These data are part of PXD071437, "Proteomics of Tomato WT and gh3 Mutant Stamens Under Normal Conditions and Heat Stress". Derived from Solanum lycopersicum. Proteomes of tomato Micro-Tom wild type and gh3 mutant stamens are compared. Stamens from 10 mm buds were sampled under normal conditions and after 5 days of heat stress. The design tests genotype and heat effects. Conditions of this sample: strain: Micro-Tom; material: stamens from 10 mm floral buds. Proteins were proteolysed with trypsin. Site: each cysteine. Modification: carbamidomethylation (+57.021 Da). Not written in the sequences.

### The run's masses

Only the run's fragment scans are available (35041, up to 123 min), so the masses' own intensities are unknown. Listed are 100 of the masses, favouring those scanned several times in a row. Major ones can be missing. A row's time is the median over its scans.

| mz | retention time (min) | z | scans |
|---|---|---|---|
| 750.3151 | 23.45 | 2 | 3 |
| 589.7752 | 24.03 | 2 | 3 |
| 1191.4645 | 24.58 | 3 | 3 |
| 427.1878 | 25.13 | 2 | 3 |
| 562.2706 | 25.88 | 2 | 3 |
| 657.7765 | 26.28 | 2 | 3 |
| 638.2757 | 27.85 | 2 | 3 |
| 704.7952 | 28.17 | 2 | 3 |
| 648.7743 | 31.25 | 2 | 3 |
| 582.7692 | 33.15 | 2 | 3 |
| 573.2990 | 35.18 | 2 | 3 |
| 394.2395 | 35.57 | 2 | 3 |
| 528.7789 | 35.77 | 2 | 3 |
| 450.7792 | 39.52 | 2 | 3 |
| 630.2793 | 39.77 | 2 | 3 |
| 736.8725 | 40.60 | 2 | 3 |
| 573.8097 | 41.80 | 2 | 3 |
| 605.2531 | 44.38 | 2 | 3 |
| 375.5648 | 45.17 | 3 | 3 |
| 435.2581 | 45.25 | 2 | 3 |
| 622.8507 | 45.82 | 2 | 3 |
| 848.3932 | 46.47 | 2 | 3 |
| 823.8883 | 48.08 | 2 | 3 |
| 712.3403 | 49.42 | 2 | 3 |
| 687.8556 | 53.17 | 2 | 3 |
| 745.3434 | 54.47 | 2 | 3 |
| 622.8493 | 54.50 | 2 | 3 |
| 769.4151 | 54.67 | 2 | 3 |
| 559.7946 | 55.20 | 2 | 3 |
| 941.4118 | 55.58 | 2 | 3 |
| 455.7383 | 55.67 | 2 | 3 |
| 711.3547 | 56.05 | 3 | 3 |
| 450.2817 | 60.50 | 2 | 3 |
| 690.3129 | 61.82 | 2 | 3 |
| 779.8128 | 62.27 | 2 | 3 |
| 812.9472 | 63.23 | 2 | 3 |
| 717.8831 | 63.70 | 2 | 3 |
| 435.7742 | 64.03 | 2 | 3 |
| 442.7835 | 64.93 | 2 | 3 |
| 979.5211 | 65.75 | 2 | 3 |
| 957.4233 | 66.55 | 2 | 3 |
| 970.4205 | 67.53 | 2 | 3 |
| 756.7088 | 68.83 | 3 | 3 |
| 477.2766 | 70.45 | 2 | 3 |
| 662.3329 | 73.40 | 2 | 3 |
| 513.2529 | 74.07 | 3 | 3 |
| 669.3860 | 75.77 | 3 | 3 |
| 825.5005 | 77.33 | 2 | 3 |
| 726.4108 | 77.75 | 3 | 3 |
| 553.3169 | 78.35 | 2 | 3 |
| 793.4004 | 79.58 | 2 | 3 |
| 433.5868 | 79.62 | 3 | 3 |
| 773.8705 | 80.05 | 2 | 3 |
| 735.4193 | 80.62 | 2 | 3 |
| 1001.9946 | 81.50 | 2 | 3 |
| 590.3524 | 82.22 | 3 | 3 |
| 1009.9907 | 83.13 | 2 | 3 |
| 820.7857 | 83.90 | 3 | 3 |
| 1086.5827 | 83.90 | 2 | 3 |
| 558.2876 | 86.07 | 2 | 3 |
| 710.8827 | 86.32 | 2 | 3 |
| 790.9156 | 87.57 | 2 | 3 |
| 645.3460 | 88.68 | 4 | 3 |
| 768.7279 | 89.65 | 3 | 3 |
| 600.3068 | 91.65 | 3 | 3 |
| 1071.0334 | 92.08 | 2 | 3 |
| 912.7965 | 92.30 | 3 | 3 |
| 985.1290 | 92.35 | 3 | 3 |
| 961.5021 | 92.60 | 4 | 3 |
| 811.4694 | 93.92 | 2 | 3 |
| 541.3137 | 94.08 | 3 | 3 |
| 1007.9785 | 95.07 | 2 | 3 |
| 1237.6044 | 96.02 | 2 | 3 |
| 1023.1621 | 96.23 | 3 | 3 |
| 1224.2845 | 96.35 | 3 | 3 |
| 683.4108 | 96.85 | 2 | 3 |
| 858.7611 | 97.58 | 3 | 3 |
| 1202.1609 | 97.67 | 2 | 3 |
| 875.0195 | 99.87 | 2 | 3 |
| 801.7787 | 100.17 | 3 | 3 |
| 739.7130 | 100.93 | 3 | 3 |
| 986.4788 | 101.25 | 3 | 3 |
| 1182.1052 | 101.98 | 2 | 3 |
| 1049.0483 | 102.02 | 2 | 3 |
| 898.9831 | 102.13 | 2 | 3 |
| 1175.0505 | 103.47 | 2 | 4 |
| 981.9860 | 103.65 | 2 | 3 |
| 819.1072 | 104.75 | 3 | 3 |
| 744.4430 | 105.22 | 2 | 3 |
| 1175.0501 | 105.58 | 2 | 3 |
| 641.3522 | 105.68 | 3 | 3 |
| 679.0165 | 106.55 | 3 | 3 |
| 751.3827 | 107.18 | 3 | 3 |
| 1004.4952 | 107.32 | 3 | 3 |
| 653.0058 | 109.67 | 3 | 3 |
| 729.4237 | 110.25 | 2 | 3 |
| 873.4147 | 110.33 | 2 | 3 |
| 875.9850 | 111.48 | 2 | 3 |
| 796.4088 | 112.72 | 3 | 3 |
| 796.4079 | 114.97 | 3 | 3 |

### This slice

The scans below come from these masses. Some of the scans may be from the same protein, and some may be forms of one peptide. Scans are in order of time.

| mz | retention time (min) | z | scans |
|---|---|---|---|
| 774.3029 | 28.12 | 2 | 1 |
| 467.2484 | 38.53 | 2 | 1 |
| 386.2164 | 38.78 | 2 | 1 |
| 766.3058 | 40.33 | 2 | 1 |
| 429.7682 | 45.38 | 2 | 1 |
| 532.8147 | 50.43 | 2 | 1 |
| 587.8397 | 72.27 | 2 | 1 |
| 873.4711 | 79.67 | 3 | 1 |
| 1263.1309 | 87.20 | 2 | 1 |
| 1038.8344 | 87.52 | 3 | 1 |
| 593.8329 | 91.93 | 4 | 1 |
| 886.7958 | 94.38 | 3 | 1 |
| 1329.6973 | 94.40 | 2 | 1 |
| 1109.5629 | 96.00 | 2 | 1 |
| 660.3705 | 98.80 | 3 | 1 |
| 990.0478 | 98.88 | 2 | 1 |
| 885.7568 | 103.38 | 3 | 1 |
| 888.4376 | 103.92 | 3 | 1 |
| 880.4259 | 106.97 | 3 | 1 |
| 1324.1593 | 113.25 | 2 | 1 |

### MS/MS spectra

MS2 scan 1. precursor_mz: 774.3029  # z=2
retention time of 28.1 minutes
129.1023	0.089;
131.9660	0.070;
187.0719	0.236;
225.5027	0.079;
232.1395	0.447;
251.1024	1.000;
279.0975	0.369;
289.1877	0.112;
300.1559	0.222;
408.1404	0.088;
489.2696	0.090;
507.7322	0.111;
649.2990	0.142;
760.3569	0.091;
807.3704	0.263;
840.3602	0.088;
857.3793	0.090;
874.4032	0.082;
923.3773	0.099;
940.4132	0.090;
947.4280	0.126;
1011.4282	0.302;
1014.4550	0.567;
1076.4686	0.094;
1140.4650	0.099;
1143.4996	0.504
Call: DYEEGM(ox)SACAEAAK
ID confidence: 99%
Could also be: n/a
Source protein: aldehyde dehydrogenase (NAD(+)) (A0A3Q7GM08)
Fragment annotation:
289.1877: y3
489.2696: y5
649.2990: y6
807.3704: y8
1011.4282: y10
1140.4650: y11
279.0975: b2
408.1404: b3
129.1023: y1-H2O
947.4280: y10-CH4SO
1076.4686: y11-CH4SO
251.1024: a2
187.0719: internal EG

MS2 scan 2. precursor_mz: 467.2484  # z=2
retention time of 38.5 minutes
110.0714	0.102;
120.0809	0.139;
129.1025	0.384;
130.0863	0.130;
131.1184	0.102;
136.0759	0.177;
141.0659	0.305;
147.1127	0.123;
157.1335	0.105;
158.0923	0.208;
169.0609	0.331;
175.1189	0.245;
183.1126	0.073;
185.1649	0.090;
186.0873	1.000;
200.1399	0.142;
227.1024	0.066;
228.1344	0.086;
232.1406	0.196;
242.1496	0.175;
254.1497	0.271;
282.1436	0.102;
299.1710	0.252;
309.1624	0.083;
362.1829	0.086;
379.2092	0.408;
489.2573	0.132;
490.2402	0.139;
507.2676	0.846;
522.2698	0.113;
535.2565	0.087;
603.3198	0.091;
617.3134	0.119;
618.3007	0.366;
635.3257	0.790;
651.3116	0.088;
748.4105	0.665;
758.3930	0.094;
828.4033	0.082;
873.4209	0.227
Call: ANLQQFGR
ID confidence: 99%
Could also be: n/a
Source protein: aldehyde dehydrogenase (NAD(+)) (A0A3Q7GM08)
Fragment annotation:
175.1189: y1
232.1406: y2
379.2092: y3
507.2676: y4
635.3257: y5
748.4105: y6
186.0873: b2
299.1710: b3
362.1829: y3-NH3
489.2573: y4-H2O
490.2402: y4-NH3
618.3007: y5-NH3
169.0609: b2-NH3
282.1436: b3-NH3
158.0923: a2
200.1399: internal NL-CO
228.1344: internal NL
242.1496: internal LQ
120.0809: immonium F

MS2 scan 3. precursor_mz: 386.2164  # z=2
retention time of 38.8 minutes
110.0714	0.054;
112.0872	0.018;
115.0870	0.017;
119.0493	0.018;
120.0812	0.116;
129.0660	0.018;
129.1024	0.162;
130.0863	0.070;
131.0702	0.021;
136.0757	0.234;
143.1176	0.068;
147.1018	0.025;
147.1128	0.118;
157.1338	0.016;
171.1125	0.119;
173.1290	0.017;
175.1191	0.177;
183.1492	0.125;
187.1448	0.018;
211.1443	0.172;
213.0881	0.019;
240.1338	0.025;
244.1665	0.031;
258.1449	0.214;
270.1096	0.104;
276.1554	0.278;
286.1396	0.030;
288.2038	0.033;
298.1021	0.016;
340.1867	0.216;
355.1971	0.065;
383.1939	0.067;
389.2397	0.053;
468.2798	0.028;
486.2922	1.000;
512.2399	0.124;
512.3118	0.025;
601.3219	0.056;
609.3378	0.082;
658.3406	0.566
Call: IGDPLEK
ID confidence: 99%
Could also be: n/a
Source protein: aldehyde dehydrogenase (NAD(+)) (A0A3Q7GM08)
Fragment annotation:
147.1128: y1
276.1554: y2
389.2397: y3
486.2922: y4
601.3219: y5
658.3406: y6
171.1125: b2
286.1396: b3
383.1939: b4
129.1024: y1-H2O
130.0863: y1-NH3
468.2798: y4-H2O
143.1176: a2
258.1449: a3
355.1971: a4
183.1492: internal PL-CO
211.1443: internal PL
213.0881: internal DP
270.1096: internal GDP
340.1867: internal PLE

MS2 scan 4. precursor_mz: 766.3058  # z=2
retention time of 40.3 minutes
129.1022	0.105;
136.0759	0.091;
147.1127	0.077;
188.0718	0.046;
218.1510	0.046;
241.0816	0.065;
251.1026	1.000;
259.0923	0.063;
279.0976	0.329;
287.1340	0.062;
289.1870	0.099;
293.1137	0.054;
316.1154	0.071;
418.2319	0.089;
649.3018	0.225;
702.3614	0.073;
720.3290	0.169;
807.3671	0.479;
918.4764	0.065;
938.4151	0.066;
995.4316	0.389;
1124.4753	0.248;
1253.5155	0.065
Against scan 1, this peptide measures about 15.99 Da lighter. Recurring here: that scan's b2, y3, y6 and y8. Shifted by that mass: scan 1's y10 to 995.4316, y11 to 1124.4753.
Call: DYEEGMSACAEAAK
ID confidence: 99%
Could also be: n/a
Source protein: aldehyde dehydrogenase (NAD(+)) (A0A3Q7GM08)
Fragment annotation:
147.1127: y1
218.1510: y2
289.1870: y3
418.2319: y4
649.3018: y6
720.3290: y7
807.3671: y8
938.4151: y9
995.4316: y10
1124.4753: y11
1253.5155: y12
279.0976: b2
129.1022: y1-H2O
251.1026: a2
241.0816: internal EE-H2O
259.0923: internal EE
293.1137: internal YE
316.1154: internal EEG
136.0759: immonium Y

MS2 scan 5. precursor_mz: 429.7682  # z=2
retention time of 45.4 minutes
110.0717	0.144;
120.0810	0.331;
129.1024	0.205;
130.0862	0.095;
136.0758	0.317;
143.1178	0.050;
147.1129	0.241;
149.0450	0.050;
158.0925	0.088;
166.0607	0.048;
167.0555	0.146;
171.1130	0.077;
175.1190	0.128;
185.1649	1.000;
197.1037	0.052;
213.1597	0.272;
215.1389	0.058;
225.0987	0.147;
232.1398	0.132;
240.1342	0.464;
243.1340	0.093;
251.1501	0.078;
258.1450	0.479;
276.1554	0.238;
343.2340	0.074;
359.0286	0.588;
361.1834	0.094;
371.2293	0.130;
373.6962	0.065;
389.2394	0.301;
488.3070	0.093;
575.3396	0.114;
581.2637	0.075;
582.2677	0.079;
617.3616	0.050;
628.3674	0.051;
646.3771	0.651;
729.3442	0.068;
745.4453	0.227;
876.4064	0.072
Call: IVASVLEK
ID confidence: 99%
Could also be: n/a
Source protein: aldehyde dehydrogenase (NAD(+)) (A0A3Q7GM08)
Fragment annotation:
147.1129: y1
276.1554: y2
389.2394: y3
488.3070: y4
575.3396: y5
646.3771: y6
745.4453: y7
213.1597: b2
371.2293: b4
129.1024: y1-H2O
130.0862: y1-NH3
258.1450: y2-H2O
628.3674: y6-H2O
185.1649: a2
343.2340: a4
143.1178: internal VA-CO
171.1130: internal VA
215.1389: internal LE-CO
243.1340: internal LE

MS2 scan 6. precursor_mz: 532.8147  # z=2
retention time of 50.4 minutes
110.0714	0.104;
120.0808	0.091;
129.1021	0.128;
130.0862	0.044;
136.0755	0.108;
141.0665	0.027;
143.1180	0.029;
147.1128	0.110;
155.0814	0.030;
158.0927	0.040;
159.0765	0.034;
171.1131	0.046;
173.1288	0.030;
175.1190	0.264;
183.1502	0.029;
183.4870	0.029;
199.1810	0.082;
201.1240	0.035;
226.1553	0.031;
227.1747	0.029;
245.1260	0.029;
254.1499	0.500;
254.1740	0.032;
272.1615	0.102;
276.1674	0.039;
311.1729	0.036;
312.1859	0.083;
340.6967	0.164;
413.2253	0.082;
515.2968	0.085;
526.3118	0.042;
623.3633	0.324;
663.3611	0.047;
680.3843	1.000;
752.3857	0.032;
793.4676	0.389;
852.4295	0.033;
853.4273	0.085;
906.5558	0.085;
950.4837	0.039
Call: GTLLGPLHTR
ID confidence: 99%
Could also be: n/a
Source protein: aldehyde dehydrogenase (NAD(+)) (A0A3Q7GM08)
Fragment annotation:
175.1190: y1
276.1674: y2
413.2253: y3
526.3118: y4
623.3633: y5
312.1859: y5^2
680.3843: y6
340.6967: y6^2
793.4676: y7
906.5558: y8
159.0765: b2
272.1615: b3
158.0927: y1-NH3
663.3611: y6-NH3
141.0665: b2-H2O
254.1499: b3-H2O
143.1180: internal LG-CO
155.0814: internal GP
171.1131: internal LG
199.1810: internal LL-CO
227.1747: internal LL
110.0714: immonium H

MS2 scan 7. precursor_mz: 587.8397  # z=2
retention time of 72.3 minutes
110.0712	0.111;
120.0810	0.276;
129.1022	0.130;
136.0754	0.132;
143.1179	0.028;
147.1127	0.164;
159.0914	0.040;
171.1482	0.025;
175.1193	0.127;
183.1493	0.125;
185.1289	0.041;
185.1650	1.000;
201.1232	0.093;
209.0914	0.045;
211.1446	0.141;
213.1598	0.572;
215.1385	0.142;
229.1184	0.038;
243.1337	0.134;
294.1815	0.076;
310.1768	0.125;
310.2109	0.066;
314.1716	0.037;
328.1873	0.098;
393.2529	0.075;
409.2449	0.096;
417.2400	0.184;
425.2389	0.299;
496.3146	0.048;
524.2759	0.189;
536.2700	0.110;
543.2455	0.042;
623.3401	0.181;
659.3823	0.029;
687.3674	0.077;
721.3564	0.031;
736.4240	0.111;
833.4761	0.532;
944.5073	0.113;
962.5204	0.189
Call: VLEPLVDVYK
ID confidence: 99%
Could also be: n/a
Source protein: aldehyde dehydrogenase (NAD(+)) (A0A3Q7GM08)
Fragment annotation:
147.1127: y1
310.1768: y2
409.2449: y3
524.2759: y4
623.3401: y5
736.4240: y6
833.4761: y7
417.2400: y7^2
962.5204: y8
213.1598: b2
129.1022: y1-H2O
944.5073: y8-H2O
185.1650: a2
183.1493: internal PL-CO
211.1446: internal PL
215.1385: internal LE-CO
243.1337: internal LE
310.2109: internal PLV
314.1716: internal VDV
328.1873: internal LVD
425.2389: internal PLVD
687.3674: internal PLVDVY
136.0754: immonium Y

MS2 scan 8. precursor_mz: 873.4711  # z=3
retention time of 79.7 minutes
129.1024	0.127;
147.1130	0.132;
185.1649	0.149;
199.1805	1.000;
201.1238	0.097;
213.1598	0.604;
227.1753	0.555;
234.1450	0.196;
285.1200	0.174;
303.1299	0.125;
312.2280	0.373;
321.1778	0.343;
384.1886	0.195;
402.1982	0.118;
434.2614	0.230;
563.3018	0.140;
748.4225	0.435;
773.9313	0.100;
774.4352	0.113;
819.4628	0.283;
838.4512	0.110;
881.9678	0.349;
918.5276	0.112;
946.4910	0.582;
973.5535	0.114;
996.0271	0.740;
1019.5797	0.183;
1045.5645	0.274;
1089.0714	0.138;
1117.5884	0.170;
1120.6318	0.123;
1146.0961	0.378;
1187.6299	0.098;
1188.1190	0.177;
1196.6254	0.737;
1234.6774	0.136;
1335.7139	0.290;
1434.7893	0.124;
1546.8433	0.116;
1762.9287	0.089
Call: ILTGGSVVESEGNFVRPTIVEISSK
ID confidence: 99%
Could also be: n/a
Source protein: aldehyde dehydrogenase (NAD(+)) (A0A3Q7GM08)
Fragment annotation:
147.1130: y1
234.1450: y2
321.1778: y3
434.2614: y4
563.3018: y5
973.5535: y9
1546.8433: y14
773.9313: y14^2
838.4512: y15^2
1762.9287: y16
881.9678: y16^2
946.4910: y17^2
996.0271: y18^2
1045.5645: y19^2
1089.0714: y20^2
1117.5884: y21^2
1146.0961: y22^2
1196.6254: y23^2
227.1753: b2
129.1024: y1-H2O
1187.6299: y23-H2O^2
1188.1190: y23-NH3^2
199.1805: a2
185.1649: internal IV-CO
201.1238: internal IS
213.1598: internal IV
303.1299: internal TGGS
774.4352: y14^2 M+1

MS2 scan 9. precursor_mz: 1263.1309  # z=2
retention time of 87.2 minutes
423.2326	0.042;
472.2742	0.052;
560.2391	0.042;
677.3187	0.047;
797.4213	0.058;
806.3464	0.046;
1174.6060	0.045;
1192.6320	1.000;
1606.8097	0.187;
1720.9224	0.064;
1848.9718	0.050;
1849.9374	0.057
Call: TFEEAVEINNSVPQGLSSSIFTR
ID confidence: 90%
Could also be: n/a
Source protein: aldehyde dehydrogenase (NAD(+)) (A0A3Q7GM08)
Fragment annotation:
423.2326: y3
797.4213: y7
1192.6320: y11
1606.8097: y15
1848.9718: y17
677.3187: b6
806.3464: b7
1174.6060: y11-H2O
560.2391: b5-H2O

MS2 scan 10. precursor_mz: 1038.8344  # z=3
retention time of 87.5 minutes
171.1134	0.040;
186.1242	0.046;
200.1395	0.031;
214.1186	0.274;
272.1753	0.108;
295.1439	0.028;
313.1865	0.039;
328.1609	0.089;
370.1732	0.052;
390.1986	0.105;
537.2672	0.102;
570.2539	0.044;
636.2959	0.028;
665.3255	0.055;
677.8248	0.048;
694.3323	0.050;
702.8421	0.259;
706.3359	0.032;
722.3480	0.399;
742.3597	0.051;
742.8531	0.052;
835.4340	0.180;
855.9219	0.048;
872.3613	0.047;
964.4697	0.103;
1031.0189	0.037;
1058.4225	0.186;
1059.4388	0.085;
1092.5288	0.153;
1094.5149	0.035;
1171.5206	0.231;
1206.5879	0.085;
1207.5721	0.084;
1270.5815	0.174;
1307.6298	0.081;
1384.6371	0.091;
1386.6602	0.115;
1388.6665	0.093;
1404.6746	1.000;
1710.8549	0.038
Call: WIGPQGSDCGIVNVNIPTNGAEIGGAFGGEK
ID confidence: 90%
Could also be: n/a
Source protein: aldehyde dehydrogenase (NAD(+)) (A0A3Q7GM08)
Fragment annotation:
390.1986: y4
537.2672: y5
665.3255: y7
722.3480: y8
835.4340: y9
964.4697: y10
1092.5288: y12
1206.5879: y13
1307.6298: y14
1404.6746: y15
702.8421: y15^2
1058.4225: b10
1171.5206: b11
1270.5815: b12
1384.6371: b13
1710.8549: b16
1386.6602: y15-H2O
694.3323: y15-NH3^2
272.1753: a2
171.1134: internal IG
186.1242: internal VN-CO
214.1186: internal VN
313.1865: internal VNV
328.1609: internal NVN
370.1732: internal PQGS
570.2539: internal PTNGAE

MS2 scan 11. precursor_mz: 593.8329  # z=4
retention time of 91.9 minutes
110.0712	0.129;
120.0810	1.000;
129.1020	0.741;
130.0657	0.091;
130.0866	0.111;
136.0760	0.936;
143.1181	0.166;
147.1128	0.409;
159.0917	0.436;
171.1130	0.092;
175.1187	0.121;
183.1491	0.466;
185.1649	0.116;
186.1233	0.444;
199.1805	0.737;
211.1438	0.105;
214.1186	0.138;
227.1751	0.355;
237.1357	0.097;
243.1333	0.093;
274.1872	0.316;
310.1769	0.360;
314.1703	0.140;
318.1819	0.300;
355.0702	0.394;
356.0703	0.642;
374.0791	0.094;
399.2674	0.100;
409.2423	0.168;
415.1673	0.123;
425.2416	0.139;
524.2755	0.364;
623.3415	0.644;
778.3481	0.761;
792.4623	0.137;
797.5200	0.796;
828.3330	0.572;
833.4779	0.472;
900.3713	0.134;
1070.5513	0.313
Relative to scan 7, this peptide measures about 1197.64 Da heavier. The peaks in common include that scan's y1, y2, y3, y4, y5 and y7.
Call: LLVHESIYDKVLEPLVDVYK
ID confidence: 90%
Could also be: n/a
Source protein: aldehyde dehydrogenase (NAD(+)) (A0A3Q7GM08)
Fragment annotation:
147.1128: y1
310.1769: y2
409.2423: y3
524.2755: y4
623.3415: y5
833.4779: y7
227.1751: b2
792.4623: b7
1070.5513: b9
129.1020: y1-H2O
130.0866: y1-NH3
199.1805: a2
314.1703: internal VDV
425.2416: internal PLVD
110.0712: immonium H
136.0760: immonium Y

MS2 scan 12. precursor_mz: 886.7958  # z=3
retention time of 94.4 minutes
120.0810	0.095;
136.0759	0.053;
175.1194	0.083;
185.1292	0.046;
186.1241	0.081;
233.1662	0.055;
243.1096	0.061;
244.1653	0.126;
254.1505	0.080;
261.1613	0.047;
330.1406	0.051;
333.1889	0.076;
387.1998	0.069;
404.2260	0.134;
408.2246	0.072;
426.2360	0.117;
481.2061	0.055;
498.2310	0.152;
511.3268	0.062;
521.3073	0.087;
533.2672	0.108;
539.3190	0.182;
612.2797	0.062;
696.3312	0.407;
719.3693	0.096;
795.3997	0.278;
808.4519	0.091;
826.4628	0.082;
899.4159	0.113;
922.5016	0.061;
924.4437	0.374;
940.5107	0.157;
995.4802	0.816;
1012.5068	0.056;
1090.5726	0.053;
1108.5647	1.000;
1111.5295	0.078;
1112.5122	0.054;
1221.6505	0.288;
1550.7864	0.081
Call: ATGPVISTVNPASNQIIAEVYEASAR
ID confidence: 99%
Could also be: n/a
Source protein: aldehyde dehydrogenase (NAD(+)) (A0A3Q7GM08)
Fragment annotation:
175.1194: y1
333.1889: y3
404.2260: y4
533.2672: y5
696.3312: y6
795.3997: y7
924.4437: y8
995.4802: y9
1108.5647: y10
1221.6505: y11
426.2360: b5
539.3190: b6
826.4628: b9
940.5107: b10
387.1998: y4-NH3
408.2246: b5-H2O
521.3073: b6-H2O
808.4519: b9-H2O
922.5016: b10-H2O
511.3268: a6
185.1292: internal IA
243.1096: internal NQ
254.1505: internal GPV
330.1406: internal SNQ
498.2310: internal PASNQ
136.0759: immonium Y

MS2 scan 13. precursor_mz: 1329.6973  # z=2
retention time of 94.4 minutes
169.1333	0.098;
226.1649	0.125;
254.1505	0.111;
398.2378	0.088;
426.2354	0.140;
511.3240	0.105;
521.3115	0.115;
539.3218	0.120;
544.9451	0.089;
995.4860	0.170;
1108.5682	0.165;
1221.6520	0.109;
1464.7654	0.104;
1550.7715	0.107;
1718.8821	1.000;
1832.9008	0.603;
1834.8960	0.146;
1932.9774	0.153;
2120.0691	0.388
Same neutral mass as scan 12, at another charge and at about the same time. Recurring here: that scan's b5, b6, y9, y10 and y11.
Call: ATGPVISTVNPASNQIIAEVYEASAR
ID confidence: 90%
Could also be: n/a
Source protein: aldehyde dehydrogenase (NAD(+)) (A0A3Q7GM08)
Fragment annotation:
995.4860: y9
1108.5682: y10
1221.6520: y11
1550.7715: y14
1718.8821: y16
1832.9008: y17
2120.0691: y20
426.2354: b5
539.3218: b6
521.3115: b6-H2O
511.3240: a6
254.1505: internal GPV

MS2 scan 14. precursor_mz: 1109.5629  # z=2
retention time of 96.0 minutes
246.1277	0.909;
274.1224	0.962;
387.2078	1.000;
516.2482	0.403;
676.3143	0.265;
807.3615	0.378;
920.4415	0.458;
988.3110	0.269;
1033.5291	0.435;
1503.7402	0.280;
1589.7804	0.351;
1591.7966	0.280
Call: CLLELSGNNAIIIMDDADIK
ID confidence: 90%
Could also be: n/a
Source protein: aldehyde dehydrogenase (NAD(+)) (A0A3Q7GM08)
Fragment annotation:
676.3143: y6
807.3615: y7
920.4415: y8
1033.5291: y9
1589.7804: y15
274.1224: b2
387.2078: b3
516.2482: b4
246.1277: a2

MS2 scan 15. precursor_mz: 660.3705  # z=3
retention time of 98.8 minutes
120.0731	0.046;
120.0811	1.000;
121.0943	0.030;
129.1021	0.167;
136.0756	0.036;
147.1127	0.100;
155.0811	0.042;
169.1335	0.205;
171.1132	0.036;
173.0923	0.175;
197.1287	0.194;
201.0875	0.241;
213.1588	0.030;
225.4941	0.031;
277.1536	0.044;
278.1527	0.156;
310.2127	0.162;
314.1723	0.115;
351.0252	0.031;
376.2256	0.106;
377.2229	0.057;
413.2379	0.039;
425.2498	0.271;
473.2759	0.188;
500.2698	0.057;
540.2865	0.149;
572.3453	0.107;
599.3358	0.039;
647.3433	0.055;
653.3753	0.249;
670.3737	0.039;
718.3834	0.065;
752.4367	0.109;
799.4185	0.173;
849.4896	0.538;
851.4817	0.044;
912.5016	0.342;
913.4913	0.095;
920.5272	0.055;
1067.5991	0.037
Call: AEIVKEELFAPVLYVMK
ID confidence: 99%
Could also be: n/a
Source protein: aldehyde dehydrogenase (NAD(+)) (A0A3Q7GM08)
Fragment annotation:
147.1127: y1
278.1527: y2
377.2229: y3
540.2865: y4
653.3753: y5
752.4367: y6
849.4896: y7
425.2498: y7^2
920.5272: y8
1067.5991: y9
201.0875: b2
314.1723: b3
413.2379: b4
670.3737: b6
799.4185: b7
912.5016: b8
851.4817: b15^2
129.1021: y1-H2O
173.0923: a2
169.1335: internal PV-CO
197.1287: internal PV
213.1588: internal IV
277.1536: internal LY
310.2127: internal PVL
376.2256: internal VLY
473.2759: internal PVLY
500.2698: internal KEEL
572.3453: internal PVLYV
120.0811: immonium F
136.0756: immonium Y

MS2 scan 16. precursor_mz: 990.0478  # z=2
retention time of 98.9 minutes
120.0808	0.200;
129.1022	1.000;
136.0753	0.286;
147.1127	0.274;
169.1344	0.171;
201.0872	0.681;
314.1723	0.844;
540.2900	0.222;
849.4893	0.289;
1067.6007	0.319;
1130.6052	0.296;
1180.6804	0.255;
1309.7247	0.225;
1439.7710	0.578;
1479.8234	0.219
The same neutral mass as scan 15, in a different charge state and at about the same time. Recurring here: that scan's b2, b3, y1, y4, y7 and y9.
Call: AEIVKEELFAPVLYVMK
ID confidence: 99%
Could also be: n/a
Source protein: aldehyde dehydrogenase (NAD(+)) (A0A3Q7GM08)
Fragment annotation:
147.1127: y1
540.2900: y4
849.4893: y7
1067.6007: y9
1180.6804: y10
1309.7247: y11
201.0872: b2
314.1723: b3
1130.6052: b10
129.1022: y1-H2O
120.0808: immonium F
136.0753: immonium Y

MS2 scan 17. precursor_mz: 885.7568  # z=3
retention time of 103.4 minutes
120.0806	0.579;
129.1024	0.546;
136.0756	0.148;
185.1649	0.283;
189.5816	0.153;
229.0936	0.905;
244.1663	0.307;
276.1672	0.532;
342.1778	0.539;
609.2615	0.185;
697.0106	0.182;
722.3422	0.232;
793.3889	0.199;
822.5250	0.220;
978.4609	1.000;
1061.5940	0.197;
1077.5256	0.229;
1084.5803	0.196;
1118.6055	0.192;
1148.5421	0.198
Call: NNLPGSIFTAFCGGAAVGQAIAM(ox)DTR
ID confidence: 90%
Could also be: n/a
Source protein: aldehyde dehydrogenase (NAD(+)) (A0A3Q7GM08)
Fragment annotation:
276.1672: y2
609.2615: y5
722.3422: y6
793.3889: y7
978.4609: y9
1077.5256: y10
229.0936: b2
342.1778: b3
1148.5421: y23-H2O^2
120.0806: immonium F

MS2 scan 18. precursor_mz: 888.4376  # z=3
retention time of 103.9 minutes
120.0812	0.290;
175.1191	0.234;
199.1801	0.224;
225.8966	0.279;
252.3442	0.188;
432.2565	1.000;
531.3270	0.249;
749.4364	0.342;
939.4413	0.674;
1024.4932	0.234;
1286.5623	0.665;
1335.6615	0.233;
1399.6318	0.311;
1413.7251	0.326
Call: ILPEGIGEVQEVIDM(ox)CDFAVGLSR
ID confidence: 90%
Could also be: n/a
Source protein: aldehyde dehydrogenase (NAD(+)) (A0A3Q7GM08)
Fragment annotation:
175.1191: y1
432.2565: y4
531.3270: y5
749.4364: y7
1024.4932: y9
1286.5623: y11
1399.6318: y12
199.1801: a2
120.0812: immonium F

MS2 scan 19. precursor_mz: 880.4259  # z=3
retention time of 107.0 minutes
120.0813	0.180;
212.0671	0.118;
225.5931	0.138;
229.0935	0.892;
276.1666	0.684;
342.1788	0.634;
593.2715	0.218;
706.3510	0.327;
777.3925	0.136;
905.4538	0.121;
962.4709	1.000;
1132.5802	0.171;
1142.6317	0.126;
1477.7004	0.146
Relative to scan 17, this peptide measures about 15.99 Da lighter. Shared peaks include scan 17's b2, b3 and y2. Moved by the same mass: scan 17's y5 to 593.2715, y6 to 706.3510, y7 to 777.3925, y9 to 962.4709.
Call: NNLPGSIFTAFCGGAAVGQAIAMDTR
ID confidence: 90%
Could also be: n/a
Source protein: aldehyde dehydrogenase (NAD(+)) (A0A3Q7GM08)
Fragment annotation:
276.1666: y2
593.2715: y5
706.3510: y6
777.3925: y7
905.4538: y8
962.4709: y9
1132.5802: y11
1477.7004: y15
229.0935: b2
342.1788: b3
212.0671: b2-NH3
120.0813: immonium F

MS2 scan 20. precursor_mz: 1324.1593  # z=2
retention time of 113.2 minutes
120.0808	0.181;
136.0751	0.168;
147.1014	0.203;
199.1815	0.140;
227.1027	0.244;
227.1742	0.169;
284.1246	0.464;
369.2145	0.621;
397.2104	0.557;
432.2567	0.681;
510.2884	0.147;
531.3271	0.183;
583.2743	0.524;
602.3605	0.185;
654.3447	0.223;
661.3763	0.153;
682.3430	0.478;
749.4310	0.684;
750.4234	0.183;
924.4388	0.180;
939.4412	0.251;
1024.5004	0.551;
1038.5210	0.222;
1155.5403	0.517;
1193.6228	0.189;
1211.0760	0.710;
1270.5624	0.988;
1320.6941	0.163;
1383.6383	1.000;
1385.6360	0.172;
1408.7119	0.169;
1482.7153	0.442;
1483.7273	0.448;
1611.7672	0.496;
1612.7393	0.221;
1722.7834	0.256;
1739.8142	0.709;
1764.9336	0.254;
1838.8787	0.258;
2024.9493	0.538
Against scan 18, this peptide measures about 15.99 Da lighter. Shared peaks include that scan's y4, y5, y7 and y9. Shifted by that mass: that scan's y11 to 1270.5624, y12 to 1383.6383.
Call: ILPEGIGEVQEVIDMCDFAVGLSR
ID confidence: 99%
Could also be: n/a
Source protein: aldehyde dehydrogenase (NAD(+)) (A0A3Q7GM08)
Fragment annotation:
432.2567: y4
531.3271: y5
602.3605: y6
749.4310: y7
1024.5004: y9
1155.5403: y10
1270.5624: y11
1383.6383: y12
1482.7153: y13
1611.7672: y14
1739.8142: y15
1838.8787: y16
2024.9493: y18
1211.0760: y22^2
227.1742: b2
510.2884: b5
1722.7834: y15-NH3
199.1815: a2
227.1027: internal PE
284.1246: internal PEG
397.2104: internal LPEG
583.2743: internal PEGIGE
120.0808: immonium F
1483.7273: y13 M+1

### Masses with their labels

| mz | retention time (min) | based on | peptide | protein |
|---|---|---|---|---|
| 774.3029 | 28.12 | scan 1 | DYEEGM(ox)SACAEAAK | aldehyde dehydrogenase (NAD(+)) (A0A3Q7GM08) |
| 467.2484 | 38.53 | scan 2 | ANLQQFGR | aldehyde dehydrogenase (NAD(+)) (A0A3Q7GM08) |
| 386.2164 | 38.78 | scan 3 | IGDPLEK | aldehyde dehydrogenase (NAD(+)) (A0A3Q7GM08) |
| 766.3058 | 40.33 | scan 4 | DYEEGMSACAEAAK | aldehyde dehydrogenase (NAD(+)) (A0A3Q7GM08) |
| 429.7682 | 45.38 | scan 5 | IVASVLEK | aldehyde dehydrogenase (NAD(+)) (A0A3Q7GM08) |
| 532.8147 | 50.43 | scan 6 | GTLLGPLHTR | aldehyde dehydrogenase (NAD(+)) (A0A3Q7GM08) |
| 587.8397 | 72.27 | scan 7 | VLEPLVDVYK | aldehyde dehydrogenase (NAD(+)) (A0A3Q7GM08) |
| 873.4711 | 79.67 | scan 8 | ILTGGSVVESEGNFVRPTIVEISSK | aldehyde dehydrogenase (NAD(+)) (A0A3Q7GM08) |
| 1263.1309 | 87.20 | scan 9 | TFEEAVEINNSVPQGLSSSIFTR | aldehyde dehydrogenase (NAD(+)) (A0A3Q7GM08) |
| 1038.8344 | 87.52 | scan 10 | WIGPQGSDCGIVNVNIPTNGAEIGGAFGGEK | aldehyde dehydrogenase (NAD(+)) (A0A3Q7GM08) |
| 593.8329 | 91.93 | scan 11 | LLVHESIYDKVLEPLVDVYK | aldehyde dehydrogenase (NAD(+)) (A0A3Q7GM08) |
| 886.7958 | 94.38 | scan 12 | ATGPVISTVNPASNQIIAEVYEASAR | aldehyde dehydrogenase (NAD(+)) (A0A3Q7GM08) |
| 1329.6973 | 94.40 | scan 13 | ATGPVISTVNPASNQIIAEVYEASAR | aldehyde dehydrogenase (NAD(+)) (A0A3Q7GM08) |
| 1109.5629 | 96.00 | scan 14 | CLLELSGNNAIIIMDDADIK | aldehyde dehydrogenase (NAD(+)) (A0A3Q7GM08) |
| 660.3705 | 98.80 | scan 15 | AEIVKEELFAPVLYVMK | aldehyde dehydrogenase (NAD(+)) (A0A3Q7GM08) |
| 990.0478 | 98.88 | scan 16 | AEIVKEELFAPVLYVMK | aldehyde dehydrogenase (NAD(+)) (A0A3Q7GM08) |
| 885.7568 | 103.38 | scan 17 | NNLPGSIFTAFCGGAAVGQAIAM(ox)DTR | aldehyde dehydrogenase (NAD(+)) (A0A3Q7GM08) |
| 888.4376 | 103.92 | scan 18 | ILPEGIGEVQEVIDM(ox)CDFAVGLSR | aldehyde dehydrogenase (NAD(+)) (A0A3Q7GM08) |
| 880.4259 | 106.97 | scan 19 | NNLPGSIFTAFCGGAAVGQAIAMDTR | aldehyde dehydrogenase (NAD(+)) (A0A3Q7GM08) |
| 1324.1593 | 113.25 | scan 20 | ILPEGIGEVQEVIDMCDFAVGLSR | aldehyde dehydrogenase (NAD(+)) (A0A3Q7GM08) |

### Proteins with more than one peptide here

- Scans 1, 2, 3, 4, 5, 6, 7, 8, 9, 10, 11, 12, 13, 14, 15, 16, 17, 18, 19 and 20: 15 peptides of aldehyde dehydrogenase (NAD(+)) (A0A3Q7GM08). These scans cover residues 32-71, 94-101, 110-133, 204-237, 264-283, 307-326, 330-346, 366-407, 410-432 and 440-470 of its 524 residues.